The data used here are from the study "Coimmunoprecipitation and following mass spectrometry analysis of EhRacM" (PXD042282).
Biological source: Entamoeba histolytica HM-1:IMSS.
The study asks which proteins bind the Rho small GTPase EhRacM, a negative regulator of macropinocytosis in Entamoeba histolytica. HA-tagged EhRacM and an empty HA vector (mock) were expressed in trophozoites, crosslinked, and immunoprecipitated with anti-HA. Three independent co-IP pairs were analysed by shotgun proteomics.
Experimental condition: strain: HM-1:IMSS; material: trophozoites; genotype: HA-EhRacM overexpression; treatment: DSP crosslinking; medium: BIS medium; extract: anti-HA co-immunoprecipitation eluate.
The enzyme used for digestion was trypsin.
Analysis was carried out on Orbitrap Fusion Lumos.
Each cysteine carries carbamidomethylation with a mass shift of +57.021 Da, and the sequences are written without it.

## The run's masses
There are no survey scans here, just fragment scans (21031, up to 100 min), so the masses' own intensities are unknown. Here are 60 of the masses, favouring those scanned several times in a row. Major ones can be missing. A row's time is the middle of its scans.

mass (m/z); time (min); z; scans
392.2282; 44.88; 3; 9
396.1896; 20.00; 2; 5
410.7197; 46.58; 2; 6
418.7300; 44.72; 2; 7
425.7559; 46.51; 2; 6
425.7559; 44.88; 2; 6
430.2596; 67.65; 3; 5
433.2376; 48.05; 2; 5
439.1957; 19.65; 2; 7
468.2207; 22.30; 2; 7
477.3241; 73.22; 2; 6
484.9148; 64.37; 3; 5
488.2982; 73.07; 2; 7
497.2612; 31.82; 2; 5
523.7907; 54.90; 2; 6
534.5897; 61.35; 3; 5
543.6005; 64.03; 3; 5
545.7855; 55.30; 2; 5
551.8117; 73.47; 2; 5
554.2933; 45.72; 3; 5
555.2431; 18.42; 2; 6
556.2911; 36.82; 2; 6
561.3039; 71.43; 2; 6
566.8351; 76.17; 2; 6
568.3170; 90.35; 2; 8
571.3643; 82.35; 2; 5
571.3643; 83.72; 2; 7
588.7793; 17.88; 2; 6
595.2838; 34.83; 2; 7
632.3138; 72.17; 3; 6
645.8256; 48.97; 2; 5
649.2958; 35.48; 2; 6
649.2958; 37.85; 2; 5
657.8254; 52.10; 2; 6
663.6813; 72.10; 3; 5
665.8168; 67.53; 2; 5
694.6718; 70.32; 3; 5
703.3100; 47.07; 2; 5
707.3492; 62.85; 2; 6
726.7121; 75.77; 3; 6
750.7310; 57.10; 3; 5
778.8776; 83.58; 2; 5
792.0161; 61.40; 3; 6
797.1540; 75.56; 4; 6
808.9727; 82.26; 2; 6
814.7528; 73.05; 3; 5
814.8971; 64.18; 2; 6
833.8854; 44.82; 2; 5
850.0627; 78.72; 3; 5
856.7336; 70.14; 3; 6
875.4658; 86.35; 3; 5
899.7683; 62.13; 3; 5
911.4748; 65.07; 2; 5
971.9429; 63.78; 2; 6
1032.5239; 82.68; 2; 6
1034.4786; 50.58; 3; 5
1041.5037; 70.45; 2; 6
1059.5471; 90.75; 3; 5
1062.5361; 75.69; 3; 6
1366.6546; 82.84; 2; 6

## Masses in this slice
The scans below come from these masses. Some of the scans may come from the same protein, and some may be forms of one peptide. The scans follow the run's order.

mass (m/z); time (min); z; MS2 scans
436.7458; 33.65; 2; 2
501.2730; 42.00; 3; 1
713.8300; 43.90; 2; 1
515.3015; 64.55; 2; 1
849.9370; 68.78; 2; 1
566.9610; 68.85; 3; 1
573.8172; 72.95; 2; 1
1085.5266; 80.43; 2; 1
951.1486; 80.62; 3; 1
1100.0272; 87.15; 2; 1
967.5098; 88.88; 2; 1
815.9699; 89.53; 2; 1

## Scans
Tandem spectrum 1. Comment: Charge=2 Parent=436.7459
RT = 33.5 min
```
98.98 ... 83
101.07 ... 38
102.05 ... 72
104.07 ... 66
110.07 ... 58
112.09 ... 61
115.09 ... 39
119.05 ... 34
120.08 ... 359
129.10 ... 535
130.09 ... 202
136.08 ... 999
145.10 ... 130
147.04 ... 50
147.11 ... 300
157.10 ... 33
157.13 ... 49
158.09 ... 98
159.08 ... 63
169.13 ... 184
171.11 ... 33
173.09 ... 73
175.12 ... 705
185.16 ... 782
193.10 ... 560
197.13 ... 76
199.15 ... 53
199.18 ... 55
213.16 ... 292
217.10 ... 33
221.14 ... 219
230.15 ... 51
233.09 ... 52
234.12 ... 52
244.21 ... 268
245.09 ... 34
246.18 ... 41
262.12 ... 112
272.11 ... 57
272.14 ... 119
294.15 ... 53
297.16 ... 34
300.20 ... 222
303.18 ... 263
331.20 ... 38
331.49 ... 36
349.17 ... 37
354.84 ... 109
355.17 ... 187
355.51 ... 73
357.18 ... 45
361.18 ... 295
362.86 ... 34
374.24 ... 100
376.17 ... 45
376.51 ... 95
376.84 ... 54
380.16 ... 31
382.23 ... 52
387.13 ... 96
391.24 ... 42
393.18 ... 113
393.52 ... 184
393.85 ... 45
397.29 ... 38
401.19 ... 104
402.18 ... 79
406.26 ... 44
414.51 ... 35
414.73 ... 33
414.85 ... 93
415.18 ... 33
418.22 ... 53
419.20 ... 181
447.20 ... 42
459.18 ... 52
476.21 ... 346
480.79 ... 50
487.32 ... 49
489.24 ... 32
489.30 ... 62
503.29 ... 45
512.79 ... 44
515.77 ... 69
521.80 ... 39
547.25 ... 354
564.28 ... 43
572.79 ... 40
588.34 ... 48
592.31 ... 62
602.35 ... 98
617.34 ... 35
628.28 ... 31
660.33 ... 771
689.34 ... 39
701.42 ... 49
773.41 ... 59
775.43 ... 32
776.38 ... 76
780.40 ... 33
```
Fragment annotation: none
Best hit: no confident match

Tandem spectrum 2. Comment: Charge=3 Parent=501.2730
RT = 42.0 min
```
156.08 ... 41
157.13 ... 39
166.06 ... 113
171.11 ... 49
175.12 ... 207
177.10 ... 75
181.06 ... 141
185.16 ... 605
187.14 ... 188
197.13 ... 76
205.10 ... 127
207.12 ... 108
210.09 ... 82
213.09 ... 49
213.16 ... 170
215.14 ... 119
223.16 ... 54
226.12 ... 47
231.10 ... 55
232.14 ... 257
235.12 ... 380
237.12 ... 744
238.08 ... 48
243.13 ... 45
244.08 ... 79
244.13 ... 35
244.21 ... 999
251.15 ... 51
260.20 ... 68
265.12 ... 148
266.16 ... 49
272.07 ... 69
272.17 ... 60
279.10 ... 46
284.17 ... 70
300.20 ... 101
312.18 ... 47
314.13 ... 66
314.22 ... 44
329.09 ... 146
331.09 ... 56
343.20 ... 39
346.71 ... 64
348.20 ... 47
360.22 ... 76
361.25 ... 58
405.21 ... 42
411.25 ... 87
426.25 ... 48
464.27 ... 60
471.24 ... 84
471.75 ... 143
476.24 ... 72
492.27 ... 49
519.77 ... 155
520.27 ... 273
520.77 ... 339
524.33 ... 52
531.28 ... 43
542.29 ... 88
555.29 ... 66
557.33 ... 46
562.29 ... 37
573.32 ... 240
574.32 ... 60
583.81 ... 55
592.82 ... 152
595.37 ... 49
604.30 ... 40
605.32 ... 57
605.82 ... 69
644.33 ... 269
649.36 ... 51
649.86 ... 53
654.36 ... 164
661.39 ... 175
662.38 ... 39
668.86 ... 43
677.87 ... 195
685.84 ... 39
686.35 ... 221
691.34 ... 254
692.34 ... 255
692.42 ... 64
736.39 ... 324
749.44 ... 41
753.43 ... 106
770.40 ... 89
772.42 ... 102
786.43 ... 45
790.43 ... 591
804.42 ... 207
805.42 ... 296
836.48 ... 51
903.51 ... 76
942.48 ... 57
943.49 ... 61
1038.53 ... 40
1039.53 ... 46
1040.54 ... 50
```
Fragment annotation:
- 177.10: a2
- 205.10: b2
- 266.16: y2-H2O
- 284.17: y2
- 426.25: y4
- 542.29: y10^2
- 555.29: y5
- 583.81: y11-H2O^2
- 592.82: y11^2
- 649.36: y12^2
- 649.86: y12^2 isotope
- 654.36: y6
- 668.86: y13-H2O^2
- 677.87: y13^2
- 753.43: y7
Best hit: FGITSDKVVEAAHK, probability 90%
Source protein: transketolase (EHI_002160, C4M818)
Probable co-eluting peptide: EEYDESGPAIVHR [z=3] - y1 175.12, y2 312.18, y3 411.25, y4 524.33, y5 595.37, y6 692.42, y7 749.44, y8 836.48

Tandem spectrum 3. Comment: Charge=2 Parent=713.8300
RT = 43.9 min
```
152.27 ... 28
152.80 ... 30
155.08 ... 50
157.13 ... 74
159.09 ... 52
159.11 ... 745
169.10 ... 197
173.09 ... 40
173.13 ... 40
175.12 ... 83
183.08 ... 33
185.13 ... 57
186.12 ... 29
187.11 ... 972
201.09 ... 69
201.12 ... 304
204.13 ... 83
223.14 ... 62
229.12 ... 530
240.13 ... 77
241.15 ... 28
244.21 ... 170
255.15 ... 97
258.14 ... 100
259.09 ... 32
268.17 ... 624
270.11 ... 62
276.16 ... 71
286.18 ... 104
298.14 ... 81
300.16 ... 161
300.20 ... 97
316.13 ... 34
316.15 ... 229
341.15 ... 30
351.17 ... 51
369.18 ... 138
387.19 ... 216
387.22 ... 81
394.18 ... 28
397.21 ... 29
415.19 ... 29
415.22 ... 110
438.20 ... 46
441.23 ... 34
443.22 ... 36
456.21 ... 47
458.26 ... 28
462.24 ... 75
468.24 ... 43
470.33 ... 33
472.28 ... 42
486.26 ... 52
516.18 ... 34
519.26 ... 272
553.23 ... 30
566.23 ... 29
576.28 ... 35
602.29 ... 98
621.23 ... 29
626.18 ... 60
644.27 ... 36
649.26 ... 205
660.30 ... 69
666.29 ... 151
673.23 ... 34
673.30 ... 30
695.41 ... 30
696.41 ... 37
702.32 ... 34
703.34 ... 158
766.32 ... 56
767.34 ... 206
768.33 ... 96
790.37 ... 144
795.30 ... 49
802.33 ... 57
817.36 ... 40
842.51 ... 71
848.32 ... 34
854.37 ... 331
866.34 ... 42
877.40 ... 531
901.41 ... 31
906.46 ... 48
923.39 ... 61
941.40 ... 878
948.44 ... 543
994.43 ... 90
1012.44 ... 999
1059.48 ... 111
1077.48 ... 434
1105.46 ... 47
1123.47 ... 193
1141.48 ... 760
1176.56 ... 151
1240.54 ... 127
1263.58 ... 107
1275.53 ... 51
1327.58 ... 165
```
Fragment annotation:
- 159.09: immonium W
- 159.11: a2
- 169.10: b2-H2O
- 173.09: int EA-CO
- 183.08: int EA-H2O
- 187.11: b2
- 201.09: int EA
- 201.12: int VE-CO
- 229.12: int VE
- 258.14: y2-H2O
- 268.17: b3-H2O
- 276.16: y2
- 286.18: b3
- 298.14: int SVE-H2O
- 300.16: int VEA
- 316.13: int WE
- 316.15: int SVE
- 387.19: int SVEA
- 387.22: a4
- 397.21: b4-H2O
- 415.22: b4
- 458.26: a5
- 462.24: y3
- 468.24: b5-H2O
- 486.26: b5
- 519.26: y4
- 602.29: y5-CH4SO
- 649.26: y5-NH3
- 666.29: y5
- 703.34: y6-CH4SO
- 767.34: y6
- 790.37: y7-CH4SO
- 854.37: y7
- 877.40: y8-CH4SO
- 923.39: y8-H2O
- 941.40: y8
- 948.44: y9-CH4SO
- 994.43: y9-H2O
- 1012.44: y9
- 1077.48: y10-CH4SO
- 1123.47: y10-H2O
- 1141.48: y10
- 1176.56: y11-CH4SO
- 1240.54: y11
- 1263.58: y12-CH4SO
- 1327.58: y12
Best hit: VSVEASSTM(ox)GWEK, probability 99%
Source protein: transketolase (EHI_002160, C4M818)

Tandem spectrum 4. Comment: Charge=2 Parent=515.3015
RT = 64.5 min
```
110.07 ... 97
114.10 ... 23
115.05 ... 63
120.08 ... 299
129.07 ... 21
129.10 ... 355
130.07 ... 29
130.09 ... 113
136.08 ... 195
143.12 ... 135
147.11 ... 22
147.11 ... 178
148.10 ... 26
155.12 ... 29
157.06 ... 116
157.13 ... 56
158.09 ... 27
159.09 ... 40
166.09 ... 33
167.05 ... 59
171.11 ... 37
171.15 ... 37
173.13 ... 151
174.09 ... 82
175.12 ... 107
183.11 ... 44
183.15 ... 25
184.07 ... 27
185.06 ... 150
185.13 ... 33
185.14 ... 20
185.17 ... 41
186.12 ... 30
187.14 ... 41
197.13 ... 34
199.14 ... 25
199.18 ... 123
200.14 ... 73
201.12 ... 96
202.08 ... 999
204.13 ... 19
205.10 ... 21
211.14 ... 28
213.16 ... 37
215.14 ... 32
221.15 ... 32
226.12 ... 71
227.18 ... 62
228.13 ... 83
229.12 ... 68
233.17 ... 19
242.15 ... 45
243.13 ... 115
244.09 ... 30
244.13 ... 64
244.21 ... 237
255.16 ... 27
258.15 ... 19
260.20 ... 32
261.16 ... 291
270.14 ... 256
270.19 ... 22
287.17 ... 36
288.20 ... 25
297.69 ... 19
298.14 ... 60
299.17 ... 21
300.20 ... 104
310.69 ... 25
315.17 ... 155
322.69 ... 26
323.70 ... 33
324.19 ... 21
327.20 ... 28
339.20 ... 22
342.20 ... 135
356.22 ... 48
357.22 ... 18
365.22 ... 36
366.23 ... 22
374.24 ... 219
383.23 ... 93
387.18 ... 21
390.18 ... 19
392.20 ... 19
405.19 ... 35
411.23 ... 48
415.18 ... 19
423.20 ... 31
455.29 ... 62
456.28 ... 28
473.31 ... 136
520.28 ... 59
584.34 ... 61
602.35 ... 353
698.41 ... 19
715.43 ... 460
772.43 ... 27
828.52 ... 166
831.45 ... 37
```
Fragment annotation:
- 129.10: y1-H2O
- 130.09: y1-NH3
- 147.11: y1
- 174.09: a2
- 184.07: b2-H2O
- 185.06: b2-NH3
- 185.17: int VL-CO
- 199.18: int IL-CO
- 200.14: int NI-CO
- 201.12: int EV-CO
- 202.08: b2
- 213.16: int VL
- 215.14: int LE-CO
- 227.18: int IL
- 228.13: int NI
- 229.12: int EV
- 243.13: int LE
- 244.13: y2-NH3
- 261.16: y2
- 287.17: a3
- 298.14: b3-NH3
- 315.17: b3
- 324.19: int LEV-H2O
- 327.20: int VLN
- 342.20: int LEV
- 356.22: int ILE
- 357.22: y3-NH3
- 374.24: y3
- 411.23: b4-NH3
- 455.29: int ILEV
- 456.28: y4-NH3
- 473.31: y4
- 584.34: y5-H2O
- 602.35: y5
- 698.41: y6-NH3
- 715.43: y6
- 828.52: y7
Best hit: SNILEVLNK, probability 99%
Source protein: Sec7 domain protein (EHI_048270, C4M4B7)

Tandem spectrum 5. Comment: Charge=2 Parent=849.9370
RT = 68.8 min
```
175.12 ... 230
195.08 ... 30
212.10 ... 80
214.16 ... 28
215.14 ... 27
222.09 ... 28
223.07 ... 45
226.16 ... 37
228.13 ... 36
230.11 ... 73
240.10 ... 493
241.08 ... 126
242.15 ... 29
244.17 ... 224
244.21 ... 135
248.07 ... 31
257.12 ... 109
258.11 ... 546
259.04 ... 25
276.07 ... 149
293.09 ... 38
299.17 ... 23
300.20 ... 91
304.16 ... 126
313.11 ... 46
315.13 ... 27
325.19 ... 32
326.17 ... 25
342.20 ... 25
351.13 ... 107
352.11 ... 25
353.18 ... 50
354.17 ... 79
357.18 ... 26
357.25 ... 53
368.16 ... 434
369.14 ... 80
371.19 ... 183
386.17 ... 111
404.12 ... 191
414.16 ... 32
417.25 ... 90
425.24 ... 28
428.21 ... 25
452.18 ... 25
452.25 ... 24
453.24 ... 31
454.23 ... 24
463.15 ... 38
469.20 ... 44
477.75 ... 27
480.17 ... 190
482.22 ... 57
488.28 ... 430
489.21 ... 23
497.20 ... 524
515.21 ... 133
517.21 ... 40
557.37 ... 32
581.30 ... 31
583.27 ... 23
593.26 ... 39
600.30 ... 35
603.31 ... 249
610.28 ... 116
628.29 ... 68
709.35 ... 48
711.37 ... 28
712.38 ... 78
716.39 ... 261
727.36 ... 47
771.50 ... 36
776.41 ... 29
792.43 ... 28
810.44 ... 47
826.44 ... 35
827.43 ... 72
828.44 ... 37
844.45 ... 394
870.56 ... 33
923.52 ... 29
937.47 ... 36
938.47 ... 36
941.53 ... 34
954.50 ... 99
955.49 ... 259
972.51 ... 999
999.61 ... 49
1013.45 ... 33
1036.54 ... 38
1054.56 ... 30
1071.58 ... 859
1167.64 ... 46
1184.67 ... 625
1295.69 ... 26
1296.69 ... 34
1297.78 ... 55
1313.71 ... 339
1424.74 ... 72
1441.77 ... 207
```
Fragment annotation:
- 175.12: y1
- 214.16: int QL-CO
- 228.13: int VQ
- 230.11: a2
- 240.10: b2-H2O
- 241.08: b2-NH3
- 242.15: int QL
- 257.12: int QQ
- 258.11: b2
- 304.16: y2
- 342.20: int ELV
- 353.18: int QEL-H2O
- 357.18: int QLD
- 368.16: b3-H2O
- 369.14: b3-NH3
- 371.19: int QEL
- 386.17: b3
- 417.25: y3
- 428.21: int QLDA
- 477.75: y8-H2O^2
- 488.28: y4
- 497.20: b4-H2O
- 515.21: b4
- 600.30: a5
- 603.31: y5
- 610.28: b5-H2O
- 628.29: b5
- 709.35: b6-H2O
- 712.38: y12-H2O^2
- 716.39: y6
- 727.36: b6
- 776.41: y13-H2O^2
- 826.44: y7-H2O
- 827.43: y7-NH3
- 844.45: y7
- 954.50: y8-H2O
- 955.49: y8-NH3
- 972.51: y8
- 1054.56: y9-NH3
- 1071.58: y9
- 1167.64: y10-NH3
- 1184.67: y10
- 1295.69: y11-H2O
- 1296.69: y11-H2O isotope
- 1313.71: y11
- 1424.74: y12-NH3
- 1441.77: y12
Best hit: EQQELVQQLDALER, probability 99%
Source protein: Amino acid transporter, putative (EHI_185430, C4M8D5)

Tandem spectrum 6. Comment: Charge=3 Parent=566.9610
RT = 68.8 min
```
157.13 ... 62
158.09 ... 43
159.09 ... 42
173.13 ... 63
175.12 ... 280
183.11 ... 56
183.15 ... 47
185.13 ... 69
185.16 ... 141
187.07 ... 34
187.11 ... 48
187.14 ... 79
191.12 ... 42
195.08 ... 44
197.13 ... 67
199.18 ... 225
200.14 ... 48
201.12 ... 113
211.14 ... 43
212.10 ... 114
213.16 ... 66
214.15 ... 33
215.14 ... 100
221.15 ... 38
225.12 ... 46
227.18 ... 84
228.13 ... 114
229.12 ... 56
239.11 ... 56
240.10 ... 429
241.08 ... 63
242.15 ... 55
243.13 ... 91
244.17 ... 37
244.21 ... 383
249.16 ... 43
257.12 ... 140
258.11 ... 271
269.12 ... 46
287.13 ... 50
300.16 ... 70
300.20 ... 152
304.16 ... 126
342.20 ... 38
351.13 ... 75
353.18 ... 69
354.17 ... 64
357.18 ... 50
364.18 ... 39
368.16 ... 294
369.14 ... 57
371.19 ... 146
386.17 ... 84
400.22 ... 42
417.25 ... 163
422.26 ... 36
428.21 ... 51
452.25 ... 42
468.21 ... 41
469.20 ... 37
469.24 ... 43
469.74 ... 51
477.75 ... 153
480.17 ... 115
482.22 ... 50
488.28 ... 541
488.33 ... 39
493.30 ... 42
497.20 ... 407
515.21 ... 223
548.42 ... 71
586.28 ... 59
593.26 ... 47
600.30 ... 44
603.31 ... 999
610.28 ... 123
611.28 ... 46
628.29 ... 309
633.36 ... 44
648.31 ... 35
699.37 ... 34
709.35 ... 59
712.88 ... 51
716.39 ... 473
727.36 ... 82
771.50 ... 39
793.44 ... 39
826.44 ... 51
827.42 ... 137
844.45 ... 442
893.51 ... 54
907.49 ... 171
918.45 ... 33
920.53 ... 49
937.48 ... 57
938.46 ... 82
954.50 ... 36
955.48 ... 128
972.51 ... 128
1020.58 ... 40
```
The same neutral mass as scan 5, at another charge and at about the same time. Recurring here: that scan's y1, y2, y3, y4, y5, y6, y7 and y8.
Fragment annotation:
- 157.13: int AL-CO
- 158.09: y1-NH3
- 175.12: y1
- 185.13: int AL
- 185.16: int LV-CO
- 187.07: int DA
- 200.14: int VQ-CO
- 201.12: int LD-CO
- 213.16: int LV
- 214.15: int QL-CO
- 215.14: int EL-CO
- 225.12: int EL-H2O
- 228.13: int VQ
- 229.12: int LD
- 240.10: b2-H2O
- 241.08: b2-NH3
- 242.15: int QL
- 243.13: int EL
- 257.12: int QQ
- 258.11: b2
- 287.13: y2-NH3
- 300.16: int LDA
- 304.16: y2
- 342.20: int ELV
- 353.18: int QEL-H2O
- 357.18: int QLD
- 368.16: b3-H2O
- 369.14: b3-NH3
- 371.19: int QEL
- 386.17: b3
- 400.22: y3-NH3
- 417.25: y3
- 428.21: int QLDA
- 477.75: y8-H2O^2
- 488.28: y4
- 497.20: b4-H2O
- 515.21: b4
- 586.28: y5-NH3
- 600.30: a5
- 603.31: y5
- 610.28: b5-H2O
- 628.29: b5
- 699.37: y6-NH3
- 709.35: b6-H2O
- 712.88: y12-NH3^2
- 716.39: y6
- 727.36: b6
- 826.44: y7-H2O
- 827.42: y7-NH3
- 844.45: y7
- 954.50: y8-H2O
- 955.48: y8-NH3
- 972.51: y8
Best hit: EQQELVQQLDALER, probability 99%
Source protein: Amino acid transporter, putative (EHI_185430, C4M8D5)

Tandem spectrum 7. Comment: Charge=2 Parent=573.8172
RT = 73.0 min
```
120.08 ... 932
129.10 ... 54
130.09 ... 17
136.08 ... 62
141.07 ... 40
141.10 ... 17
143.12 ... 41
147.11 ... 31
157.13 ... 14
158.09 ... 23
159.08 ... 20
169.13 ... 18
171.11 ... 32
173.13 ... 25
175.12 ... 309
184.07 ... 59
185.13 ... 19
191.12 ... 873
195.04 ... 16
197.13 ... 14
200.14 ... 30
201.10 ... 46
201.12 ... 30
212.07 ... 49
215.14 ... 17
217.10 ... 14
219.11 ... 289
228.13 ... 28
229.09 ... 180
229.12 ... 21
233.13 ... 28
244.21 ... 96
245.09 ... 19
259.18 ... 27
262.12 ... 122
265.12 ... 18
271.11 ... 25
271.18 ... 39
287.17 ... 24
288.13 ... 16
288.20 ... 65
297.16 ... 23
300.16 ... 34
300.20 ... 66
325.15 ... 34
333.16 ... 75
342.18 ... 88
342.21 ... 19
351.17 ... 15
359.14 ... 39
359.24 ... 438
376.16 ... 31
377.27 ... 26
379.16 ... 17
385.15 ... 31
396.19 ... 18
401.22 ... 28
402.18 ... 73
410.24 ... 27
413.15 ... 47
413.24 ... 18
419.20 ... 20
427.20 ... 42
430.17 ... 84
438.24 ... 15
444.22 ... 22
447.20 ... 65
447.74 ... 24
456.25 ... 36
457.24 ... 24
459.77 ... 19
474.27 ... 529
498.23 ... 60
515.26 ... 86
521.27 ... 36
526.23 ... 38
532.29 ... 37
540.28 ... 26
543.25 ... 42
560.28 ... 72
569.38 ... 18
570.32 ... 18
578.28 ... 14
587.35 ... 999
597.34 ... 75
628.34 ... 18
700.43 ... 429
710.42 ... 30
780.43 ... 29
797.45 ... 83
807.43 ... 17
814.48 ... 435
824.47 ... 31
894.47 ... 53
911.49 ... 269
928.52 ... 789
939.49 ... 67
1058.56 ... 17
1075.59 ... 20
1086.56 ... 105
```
Fragment annotation:
- 120.08: immonium F
- 157.13: int AI-CO
- 158.09: y1-NH3
- 175.12: y1
- 185.13: int AI
- 191.12: a2
- 200.14: int NL-CO
- 201.10: int NN-CO
- 201.12: int LD-CO
- 219.11: b2
- 228.13: int NL
- 229.09: int NN
- 229.12: int LD
- 262.12: int FN
- 271.18: y2-NH3
- 288.20: y2
- 300.16: int LDA
- 333.16: b3
- 342.18: int NNL
- 342.21: y3-NH3
- 359.24: y3
- 376.16: int FNN
- 413.24: int LLDA
- 419.20: a4
- 430.17: b4-NH3
- 447.20: b4
- 456.25: y4-H2O
- 457.24: y4-NH3
- 474.27: y4
- 532.29: a5
- 543.25: b5-NH3
- 560.28: b5
- 570.32: y5-NH3
- 587.35: y5
- 700.43: y6
- 797.45: y7-NH3
- 814.48: y7
- 911.49: y8-NH3
- 928.52: y8
- 1058.56: y9-NH3
- 1075.59: y9
Best hit: AFNNLLDAIR, probability 99%
Source protein: Amino acid transporter, putative (EHI_185430, C4M8D5)

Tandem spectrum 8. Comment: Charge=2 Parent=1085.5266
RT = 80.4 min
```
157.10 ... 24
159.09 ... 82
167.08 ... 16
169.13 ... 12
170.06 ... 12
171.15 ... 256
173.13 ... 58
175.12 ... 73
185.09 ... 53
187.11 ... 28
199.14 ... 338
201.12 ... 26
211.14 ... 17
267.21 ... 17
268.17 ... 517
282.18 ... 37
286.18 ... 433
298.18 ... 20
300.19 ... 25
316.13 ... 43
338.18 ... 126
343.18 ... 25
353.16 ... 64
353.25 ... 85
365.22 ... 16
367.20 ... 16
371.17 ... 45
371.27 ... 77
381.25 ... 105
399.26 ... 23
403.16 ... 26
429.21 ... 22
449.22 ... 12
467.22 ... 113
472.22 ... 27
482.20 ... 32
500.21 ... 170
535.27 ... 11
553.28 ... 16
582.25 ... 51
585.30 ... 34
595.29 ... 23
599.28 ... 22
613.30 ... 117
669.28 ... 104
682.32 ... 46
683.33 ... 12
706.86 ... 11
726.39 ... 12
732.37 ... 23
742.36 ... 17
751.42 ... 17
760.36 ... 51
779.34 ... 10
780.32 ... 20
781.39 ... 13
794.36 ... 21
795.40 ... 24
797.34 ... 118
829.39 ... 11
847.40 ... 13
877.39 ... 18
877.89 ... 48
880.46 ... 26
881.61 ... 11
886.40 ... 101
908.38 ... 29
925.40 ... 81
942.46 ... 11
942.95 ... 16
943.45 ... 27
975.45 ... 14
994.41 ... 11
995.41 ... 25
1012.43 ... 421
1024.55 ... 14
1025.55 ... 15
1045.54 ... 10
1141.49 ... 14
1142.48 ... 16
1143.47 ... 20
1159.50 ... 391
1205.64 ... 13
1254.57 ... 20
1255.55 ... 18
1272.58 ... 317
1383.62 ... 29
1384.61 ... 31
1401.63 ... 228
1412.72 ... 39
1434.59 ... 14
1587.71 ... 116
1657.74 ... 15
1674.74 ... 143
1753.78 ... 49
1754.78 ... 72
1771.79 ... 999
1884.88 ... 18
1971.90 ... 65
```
Fragment annotation:
- 157.10: int PS-CO
- 159.09: immonium W
- 167.08: int PS-H2O
- 171.15: a2
- 173.13: int SL-CO
- 175.12: y1
- 185.09: int PS
- 187.11: int VS
- 199.14: b2
- 201.12: int SL
- 211.14: int LP
- 268.17: b3-H2O
- 282.18: int VSL-H2O
- 286.18: b3
- 298.18: int SLP
- 300.19: int VSL
- 316.13: int WE
- 338.18: y2
- 353.16: int PSW-H2O
- 371.17: int PSW
- 371.27: a4
- 381.25: b4-H2O
- 399.26: b4
- 403.16: int SWE
- 429.21: int WEL
- 449.22: y3-H2O
- 467.22: y3
- 500.21: int PSWE
- 582.25: y4
- 613.30: int PSWEL
- 669.28: y5
- 751.42: b7-H2O
- 760.36: int PSWELF
- 780.32: y6-NH3
- 794.36: y12^2
- 797.34: y6
- 877.39: y14-H2O^2
- 877.89: y14-NH3^2
- 880.46: b8-H2O
- 886.40: y14^2
- 908.38: y7-NH3
- 925.40: y7
- 942.95: y15^2
- 943.45: y15^2 isotope
- 995.41: y8-NH3
- 1012.43: y8
- 1141.49: y9-H2O
- 1142.48: y9-NH3
- 1159.50: y9
- 1254.57: y10-H2O
- 1255.55: y10-NH3
- 1272.58: y10
- 1383.62: y11-H2O
- 1384.61: y11-NH3
- 1401.63: y11
- 1587.71: y12
- 1674.74: y13
- 1753.78: y14-H2O
- 1754.78: y14-NH3
- 1771.79: y14
- 1884.88: y15
- 1971.90: y16
Best hit: VVSLPSWELFSQQSDEYR, probability 99%
Source protein: transketolase (EHI_002160, C4M818)

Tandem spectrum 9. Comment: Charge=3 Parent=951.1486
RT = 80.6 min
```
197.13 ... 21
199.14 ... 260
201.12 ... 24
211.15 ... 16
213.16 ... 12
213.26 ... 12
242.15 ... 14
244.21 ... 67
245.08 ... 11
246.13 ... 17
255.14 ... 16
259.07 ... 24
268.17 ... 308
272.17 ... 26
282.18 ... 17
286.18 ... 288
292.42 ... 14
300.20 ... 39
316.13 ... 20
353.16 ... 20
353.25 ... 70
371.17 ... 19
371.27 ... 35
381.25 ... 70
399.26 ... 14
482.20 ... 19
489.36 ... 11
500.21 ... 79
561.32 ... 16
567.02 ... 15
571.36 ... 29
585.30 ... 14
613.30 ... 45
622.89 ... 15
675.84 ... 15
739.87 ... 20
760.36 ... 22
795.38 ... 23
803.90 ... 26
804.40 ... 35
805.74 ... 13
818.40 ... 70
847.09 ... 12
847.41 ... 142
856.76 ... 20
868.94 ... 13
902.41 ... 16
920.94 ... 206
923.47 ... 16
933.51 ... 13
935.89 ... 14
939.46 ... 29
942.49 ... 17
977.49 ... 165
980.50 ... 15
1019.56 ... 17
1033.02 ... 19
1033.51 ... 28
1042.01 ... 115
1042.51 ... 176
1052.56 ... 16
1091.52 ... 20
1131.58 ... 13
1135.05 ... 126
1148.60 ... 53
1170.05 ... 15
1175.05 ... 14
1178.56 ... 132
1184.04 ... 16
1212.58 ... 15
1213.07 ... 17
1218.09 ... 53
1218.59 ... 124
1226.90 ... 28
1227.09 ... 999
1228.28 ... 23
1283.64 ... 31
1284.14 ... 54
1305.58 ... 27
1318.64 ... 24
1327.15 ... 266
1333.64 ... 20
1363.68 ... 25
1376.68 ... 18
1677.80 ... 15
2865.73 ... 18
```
Compared with scan 8, the neutral mass is about 681.39 Da heavier. Recurring here: scan 8's b2, b3 and b4. Shifted by that mass, divided by the ion's charge: scan 8's y2 to 1019.56 (y8 here), y3 to 1148.60 (y9 here), y12^2 to 1135.05 (y18^2 here), y14^2 to 1227.09 (y20^2 here), y15^2 to 1283.64 (y21^2 here).
Fragment annotation:
- 199.14: b2
- 201.12: int SL
- 211.15: int LP
- 213.16: int VL
- 245.08: int DE
- 255.14: y2-NH3
- 268.17: b3-H2O
- 272.17: y2
- 286.18: b3
- 316.13: int WE
- 353.16: int PSW-H2O
- 371.17: int PSW
- 371.27: a4
- 381.25: b4-H2O
- 399.26: b4
- 500.21: int PSWE
- 571.36: y5
- 613.30: int PSWEL
- 675.84: y11^2
- 739.87: y12^2
- 760.36: int PSWELF
- 795.38: y13-NH3^2
- 803.90: y13^2
- 804.40: y13^2 isotope
- 847.41: y14^2
- 920.94: y15^2
- 977.49: y16^2
- 1019.56: y8
- 1042.01: y17^2
- 1042.51: y17^2 isotope
- 1131.58: y9-NH3
- 1135.05: y18^2
- 1148.60: y9
- 1170.05: y19-NH3^2
- 1178.56: y19^2
- 1218.09: y20-H2O^2
- 1218.59: y20-NH3^2
- 1227.09: y20^2
- 1283.64: y21^2
- 1284.14: y21^2 isotope
- 1318.64: y22-NH3^2
- 1327.15: y22^2
- 1333.64: y11-NH3
- 1376.68: y23^2
Best hit: VVSLPSWELFSQQSDEYRESVLPR, probability 99%
Source protein: transketolase (EHI_002160, C4M818)

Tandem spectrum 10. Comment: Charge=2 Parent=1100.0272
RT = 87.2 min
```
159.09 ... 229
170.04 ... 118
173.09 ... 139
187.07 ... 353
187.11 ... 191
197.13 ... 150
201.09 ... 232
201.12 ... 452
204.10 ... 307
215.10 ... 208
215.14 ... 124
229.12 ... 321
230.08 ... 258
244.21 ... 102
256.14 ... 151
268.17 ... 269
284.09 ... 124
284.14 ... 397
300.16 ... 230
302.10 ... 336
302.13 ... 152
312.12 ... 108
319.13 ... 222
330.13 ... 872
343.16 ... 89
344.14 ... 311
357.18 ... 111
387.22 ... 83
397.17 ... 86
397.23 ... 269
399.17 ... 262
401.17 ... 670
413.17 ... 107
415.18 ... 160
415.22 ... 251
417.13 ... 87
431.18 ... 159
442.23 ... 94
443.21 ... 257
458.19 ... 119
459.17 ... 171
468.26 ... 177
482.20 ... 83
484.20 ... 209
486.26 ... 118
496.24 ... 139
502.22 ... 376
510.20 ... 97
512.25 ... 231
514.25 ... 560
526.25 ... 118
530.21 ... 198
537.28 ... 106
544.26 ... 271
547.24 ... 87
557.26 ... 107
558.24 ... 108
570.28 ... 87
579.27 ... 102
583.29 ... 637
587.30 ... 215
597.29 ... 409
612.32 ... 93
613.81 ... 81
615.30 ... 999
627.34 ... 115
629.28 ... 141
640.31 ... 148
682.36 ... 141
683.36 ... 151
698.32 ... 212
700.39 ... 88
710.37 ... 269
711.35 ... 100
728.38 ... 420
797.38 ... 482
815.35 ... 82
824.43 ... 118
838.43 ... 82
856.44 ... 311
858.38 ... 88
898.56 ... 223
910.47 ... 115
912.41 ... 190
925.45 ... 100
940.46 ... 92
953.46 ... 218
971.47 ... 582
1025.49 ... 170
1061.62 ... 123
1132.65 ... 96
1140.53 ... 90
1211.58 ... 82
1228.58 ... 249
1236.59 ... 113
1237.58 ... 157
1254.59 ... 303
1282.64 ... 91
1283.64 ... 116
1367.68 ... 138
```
Fragment annotation:
- 159.09: immonium W
- 187.07: y2-NH3
- 197.13: b2-H2O
- 204.10: y2
- 215.14: b2
- 268.17: b3-H2O
- 300.16: int LAD
- 302.10: y3-NH3
- 302.13: int TAE
- 312.12: int AEE-H2O
- 319.13: y3
- 330.13: int AEE
- 343.16: int IDN
- 344.14: int DID
- 357.18: int LQD
- 387.22: a4
- 399.17: int DPW
- 401.17: int AEEA
- 415.18: y4-NH3
- 415.22: b4
- 431.18: int TAEE
- 442.23: int EALQ
- 443.21: int EEAL
- 458.19: int DIDN
- 512.25: int DPWL
- 526.25: b5-H2O
- 530.21: y5-NH3
- 544.26: b5
- 547.24: y5
- 583.29: int PWLAD
- 587.30: a6
- 597.29: b6-H2O
- 615.30: b6
- 629.28: y6-NH3
- 682.36: int PWLADV
- 700.39: a7
- 710.37: b7-H2O
- 728.38: b7
- 838.43: b8-H2O
- 856.44: b8
- 953.46: b9-H2O
- 971.47: b9
- 1228.58: y11
- 1236.59: b11-H2O
- 1237.58: b11-NH3
- 1254.59: b11
- 1367.68: b12
Best hit: LTAEEALQDPWLADVDIDNA, probability 99%
Source protein: non-specific serine/threonine protein kinase (EHI_137980, C4LZF9)

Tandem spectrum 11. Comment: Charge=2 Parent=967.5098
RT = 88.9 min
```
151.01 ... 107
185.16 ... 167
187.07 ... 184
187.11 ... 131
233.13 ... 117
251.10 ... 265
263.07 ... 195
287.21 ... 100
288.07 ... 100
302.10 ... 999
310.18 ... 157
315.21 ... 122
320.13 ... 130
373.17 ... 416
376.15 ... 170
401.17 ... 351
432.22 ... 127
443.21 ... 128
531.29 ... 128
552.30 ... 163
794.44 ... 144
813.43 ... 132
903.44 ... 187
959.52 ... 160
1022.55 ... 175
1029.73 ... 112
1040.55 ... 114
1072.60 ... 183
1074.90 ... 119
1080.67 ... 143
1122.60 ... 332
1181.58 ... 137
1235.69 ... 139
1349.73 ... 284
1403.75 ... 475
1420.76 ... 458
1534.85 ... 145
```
Fragment annotation:
- 187.07: b2
- 302.10: b3
- 310.18: y2
- 373.17: a4
- 401.17: b4
- 443.21: int DDVI
- 552.30: y4
- 794.44: y6
- 1122.60: y9
- 1235.69: y10
- 1349.73: y11
- 1403.75: y12-NH3
- 1420.76: y12
Best hit: ADDVIANLNLTLEELYK, probability 99%
Source protein: DnaJ family protein (EHI_183280, C4LV99)

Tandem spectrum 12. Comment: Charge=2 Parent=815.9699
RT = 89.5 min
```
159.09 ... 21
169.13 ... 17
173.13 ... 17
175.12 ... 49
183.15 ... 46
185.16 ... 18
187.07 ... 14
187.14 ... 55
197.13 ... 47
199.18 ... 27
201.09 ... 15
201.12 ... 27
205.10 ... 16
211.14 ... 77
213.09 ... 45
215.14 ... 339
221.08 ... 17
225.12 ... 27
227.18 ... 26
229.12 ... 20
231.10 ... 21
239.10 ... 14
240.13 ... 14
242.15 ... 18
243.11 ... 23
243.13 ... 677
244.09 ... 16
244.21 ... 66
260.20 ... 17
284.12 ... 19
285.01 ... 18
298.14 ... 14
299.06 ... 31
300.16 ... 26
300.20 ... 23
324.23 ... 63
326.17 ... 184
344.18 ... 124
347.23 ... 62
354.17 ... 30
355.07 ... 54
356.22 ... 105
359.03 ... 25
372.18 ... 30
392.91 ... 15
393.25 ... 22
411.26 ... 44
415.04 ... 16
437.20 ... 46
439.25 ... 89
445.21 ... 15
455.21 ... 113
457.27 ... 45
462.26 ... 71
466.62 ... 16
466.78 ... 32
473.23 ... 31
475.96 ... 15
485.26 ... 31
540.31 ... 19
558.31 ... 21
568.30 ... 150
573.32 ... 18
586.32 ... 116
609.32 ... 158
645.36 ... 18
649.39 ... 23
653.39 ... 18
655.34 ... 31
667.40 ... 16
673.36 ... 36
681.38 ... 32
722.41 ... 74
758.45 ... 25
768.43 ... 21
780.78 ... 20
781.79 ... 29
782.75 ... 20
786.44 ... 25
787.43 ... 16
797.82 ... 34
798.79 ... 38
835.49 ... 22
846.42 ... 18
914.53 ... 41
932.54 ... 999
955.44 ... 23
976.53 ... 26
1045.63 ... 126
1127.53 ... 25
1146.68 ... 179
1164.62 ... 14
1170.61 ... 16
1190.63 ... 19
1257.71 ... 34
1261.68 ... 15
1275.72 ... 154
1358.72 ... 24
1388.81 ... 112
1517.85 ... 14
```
Fragment annotation:
- 173.13: int SL-CO
- 183.15: int IP-CO
- 199.18: int LI-CO
- 201.12: int SL
- 211.14: int IP
- 213.09: int ET-H2O
- 215.14: a2
- 225.12: b2-H2O
- 227.18: int LI
- 231.10: int ET
- 243.13: b2
- 260.20: y2
- 324.23: int IPL
- 326.17: int IET-H2O
- 344.18: int IET
- 347.23: y3
- 354.17: int EIE-H2O
- 356.22: b3
- 372.18: int EIE
- 457.27: a4
- 462.26: y4
- 466.78: y8^2
- 473.23: int EIET
- 485.26: b4
- 568.30: b5-H2O
- 586.32: int PLIFD
- 609.32: y5
- 673.36: int PLIFDS
- 681.38: b6-H2O
- 722.41: y6
- 835.49: y7
- 914.53: y8-H2O
- 932.54: y8
- 1045.63: y9
- 1146.68: y10
- 1257.71: y11-H2O
- 1275.72: y11
- 1388.81: y12
- 1517.85: y13
Best hit: IEIETIPLIFDSLK, probability 99%
Source protein: Sec7 domain protein (EHI_048270, C4M4B7)

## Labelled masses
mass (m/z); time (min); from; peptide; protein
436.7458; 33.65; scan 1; unknown; -
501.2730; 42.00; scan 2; FGITSDKVVEAAHK; transketolase (C4M818)
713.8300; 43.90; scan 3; VSVEASSTM(ox)GWEK; transketolase (C4M818)
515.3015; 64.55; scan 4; SNILEVLNK; Sec7 domain protein (C4M4B7)
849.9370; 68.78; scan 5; EQQELVQQLDALER; Amino acid transporter, putative (C4M8D5)
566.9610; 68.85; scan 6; EQQELVQQLDALER; Amino acid transporter, putative (C4M8D5)
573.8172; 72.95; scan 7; AFNNLLDAIR; Amino acid transporter, putative (C4M8D5)
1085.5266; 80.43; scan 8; VVSLPSWELFSQQSDEYR; transketolase (C4M818)
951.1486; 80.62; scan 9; VVSLPSWELFSQQSDEYRESVLPR; transketolase (C4M818)
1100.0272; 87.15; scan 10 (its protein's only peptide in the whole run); LTAEEALQDPWLADVDIDNA; non-specific serine/threonine protein kinase (C4LZF9) (rests on one peptide)
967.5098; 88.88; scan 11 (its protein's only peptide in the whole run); ADDVIANLNLTLEELYK; DnaJ family protein (C4LV99) (rests on one peptide)
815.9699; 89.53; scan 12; IEIETIPLIFDSLK; Sec7 domain protein (C4M4B7)

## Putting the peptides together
- Scans 2, 3, 8 and 9: 4 peptides of transketolase (EHI_002160, C4M818). These scans cover residues 572-595, 601-613 and 640-653 of its 661 residues.
- Scans 4 and 12: 2 peptides of Sec7 domain protein (EHI_048270, C4M4B7). These scans cover residues 1037-1050 and 1164-1172 of its 1690 residues.
- Scans 5, 6 and 7: 2 peptides of Amino acid transporter, putative (EHI_185430, C4M8D5). These scans cover residues 81-90 and 163-176 of its 686 residues.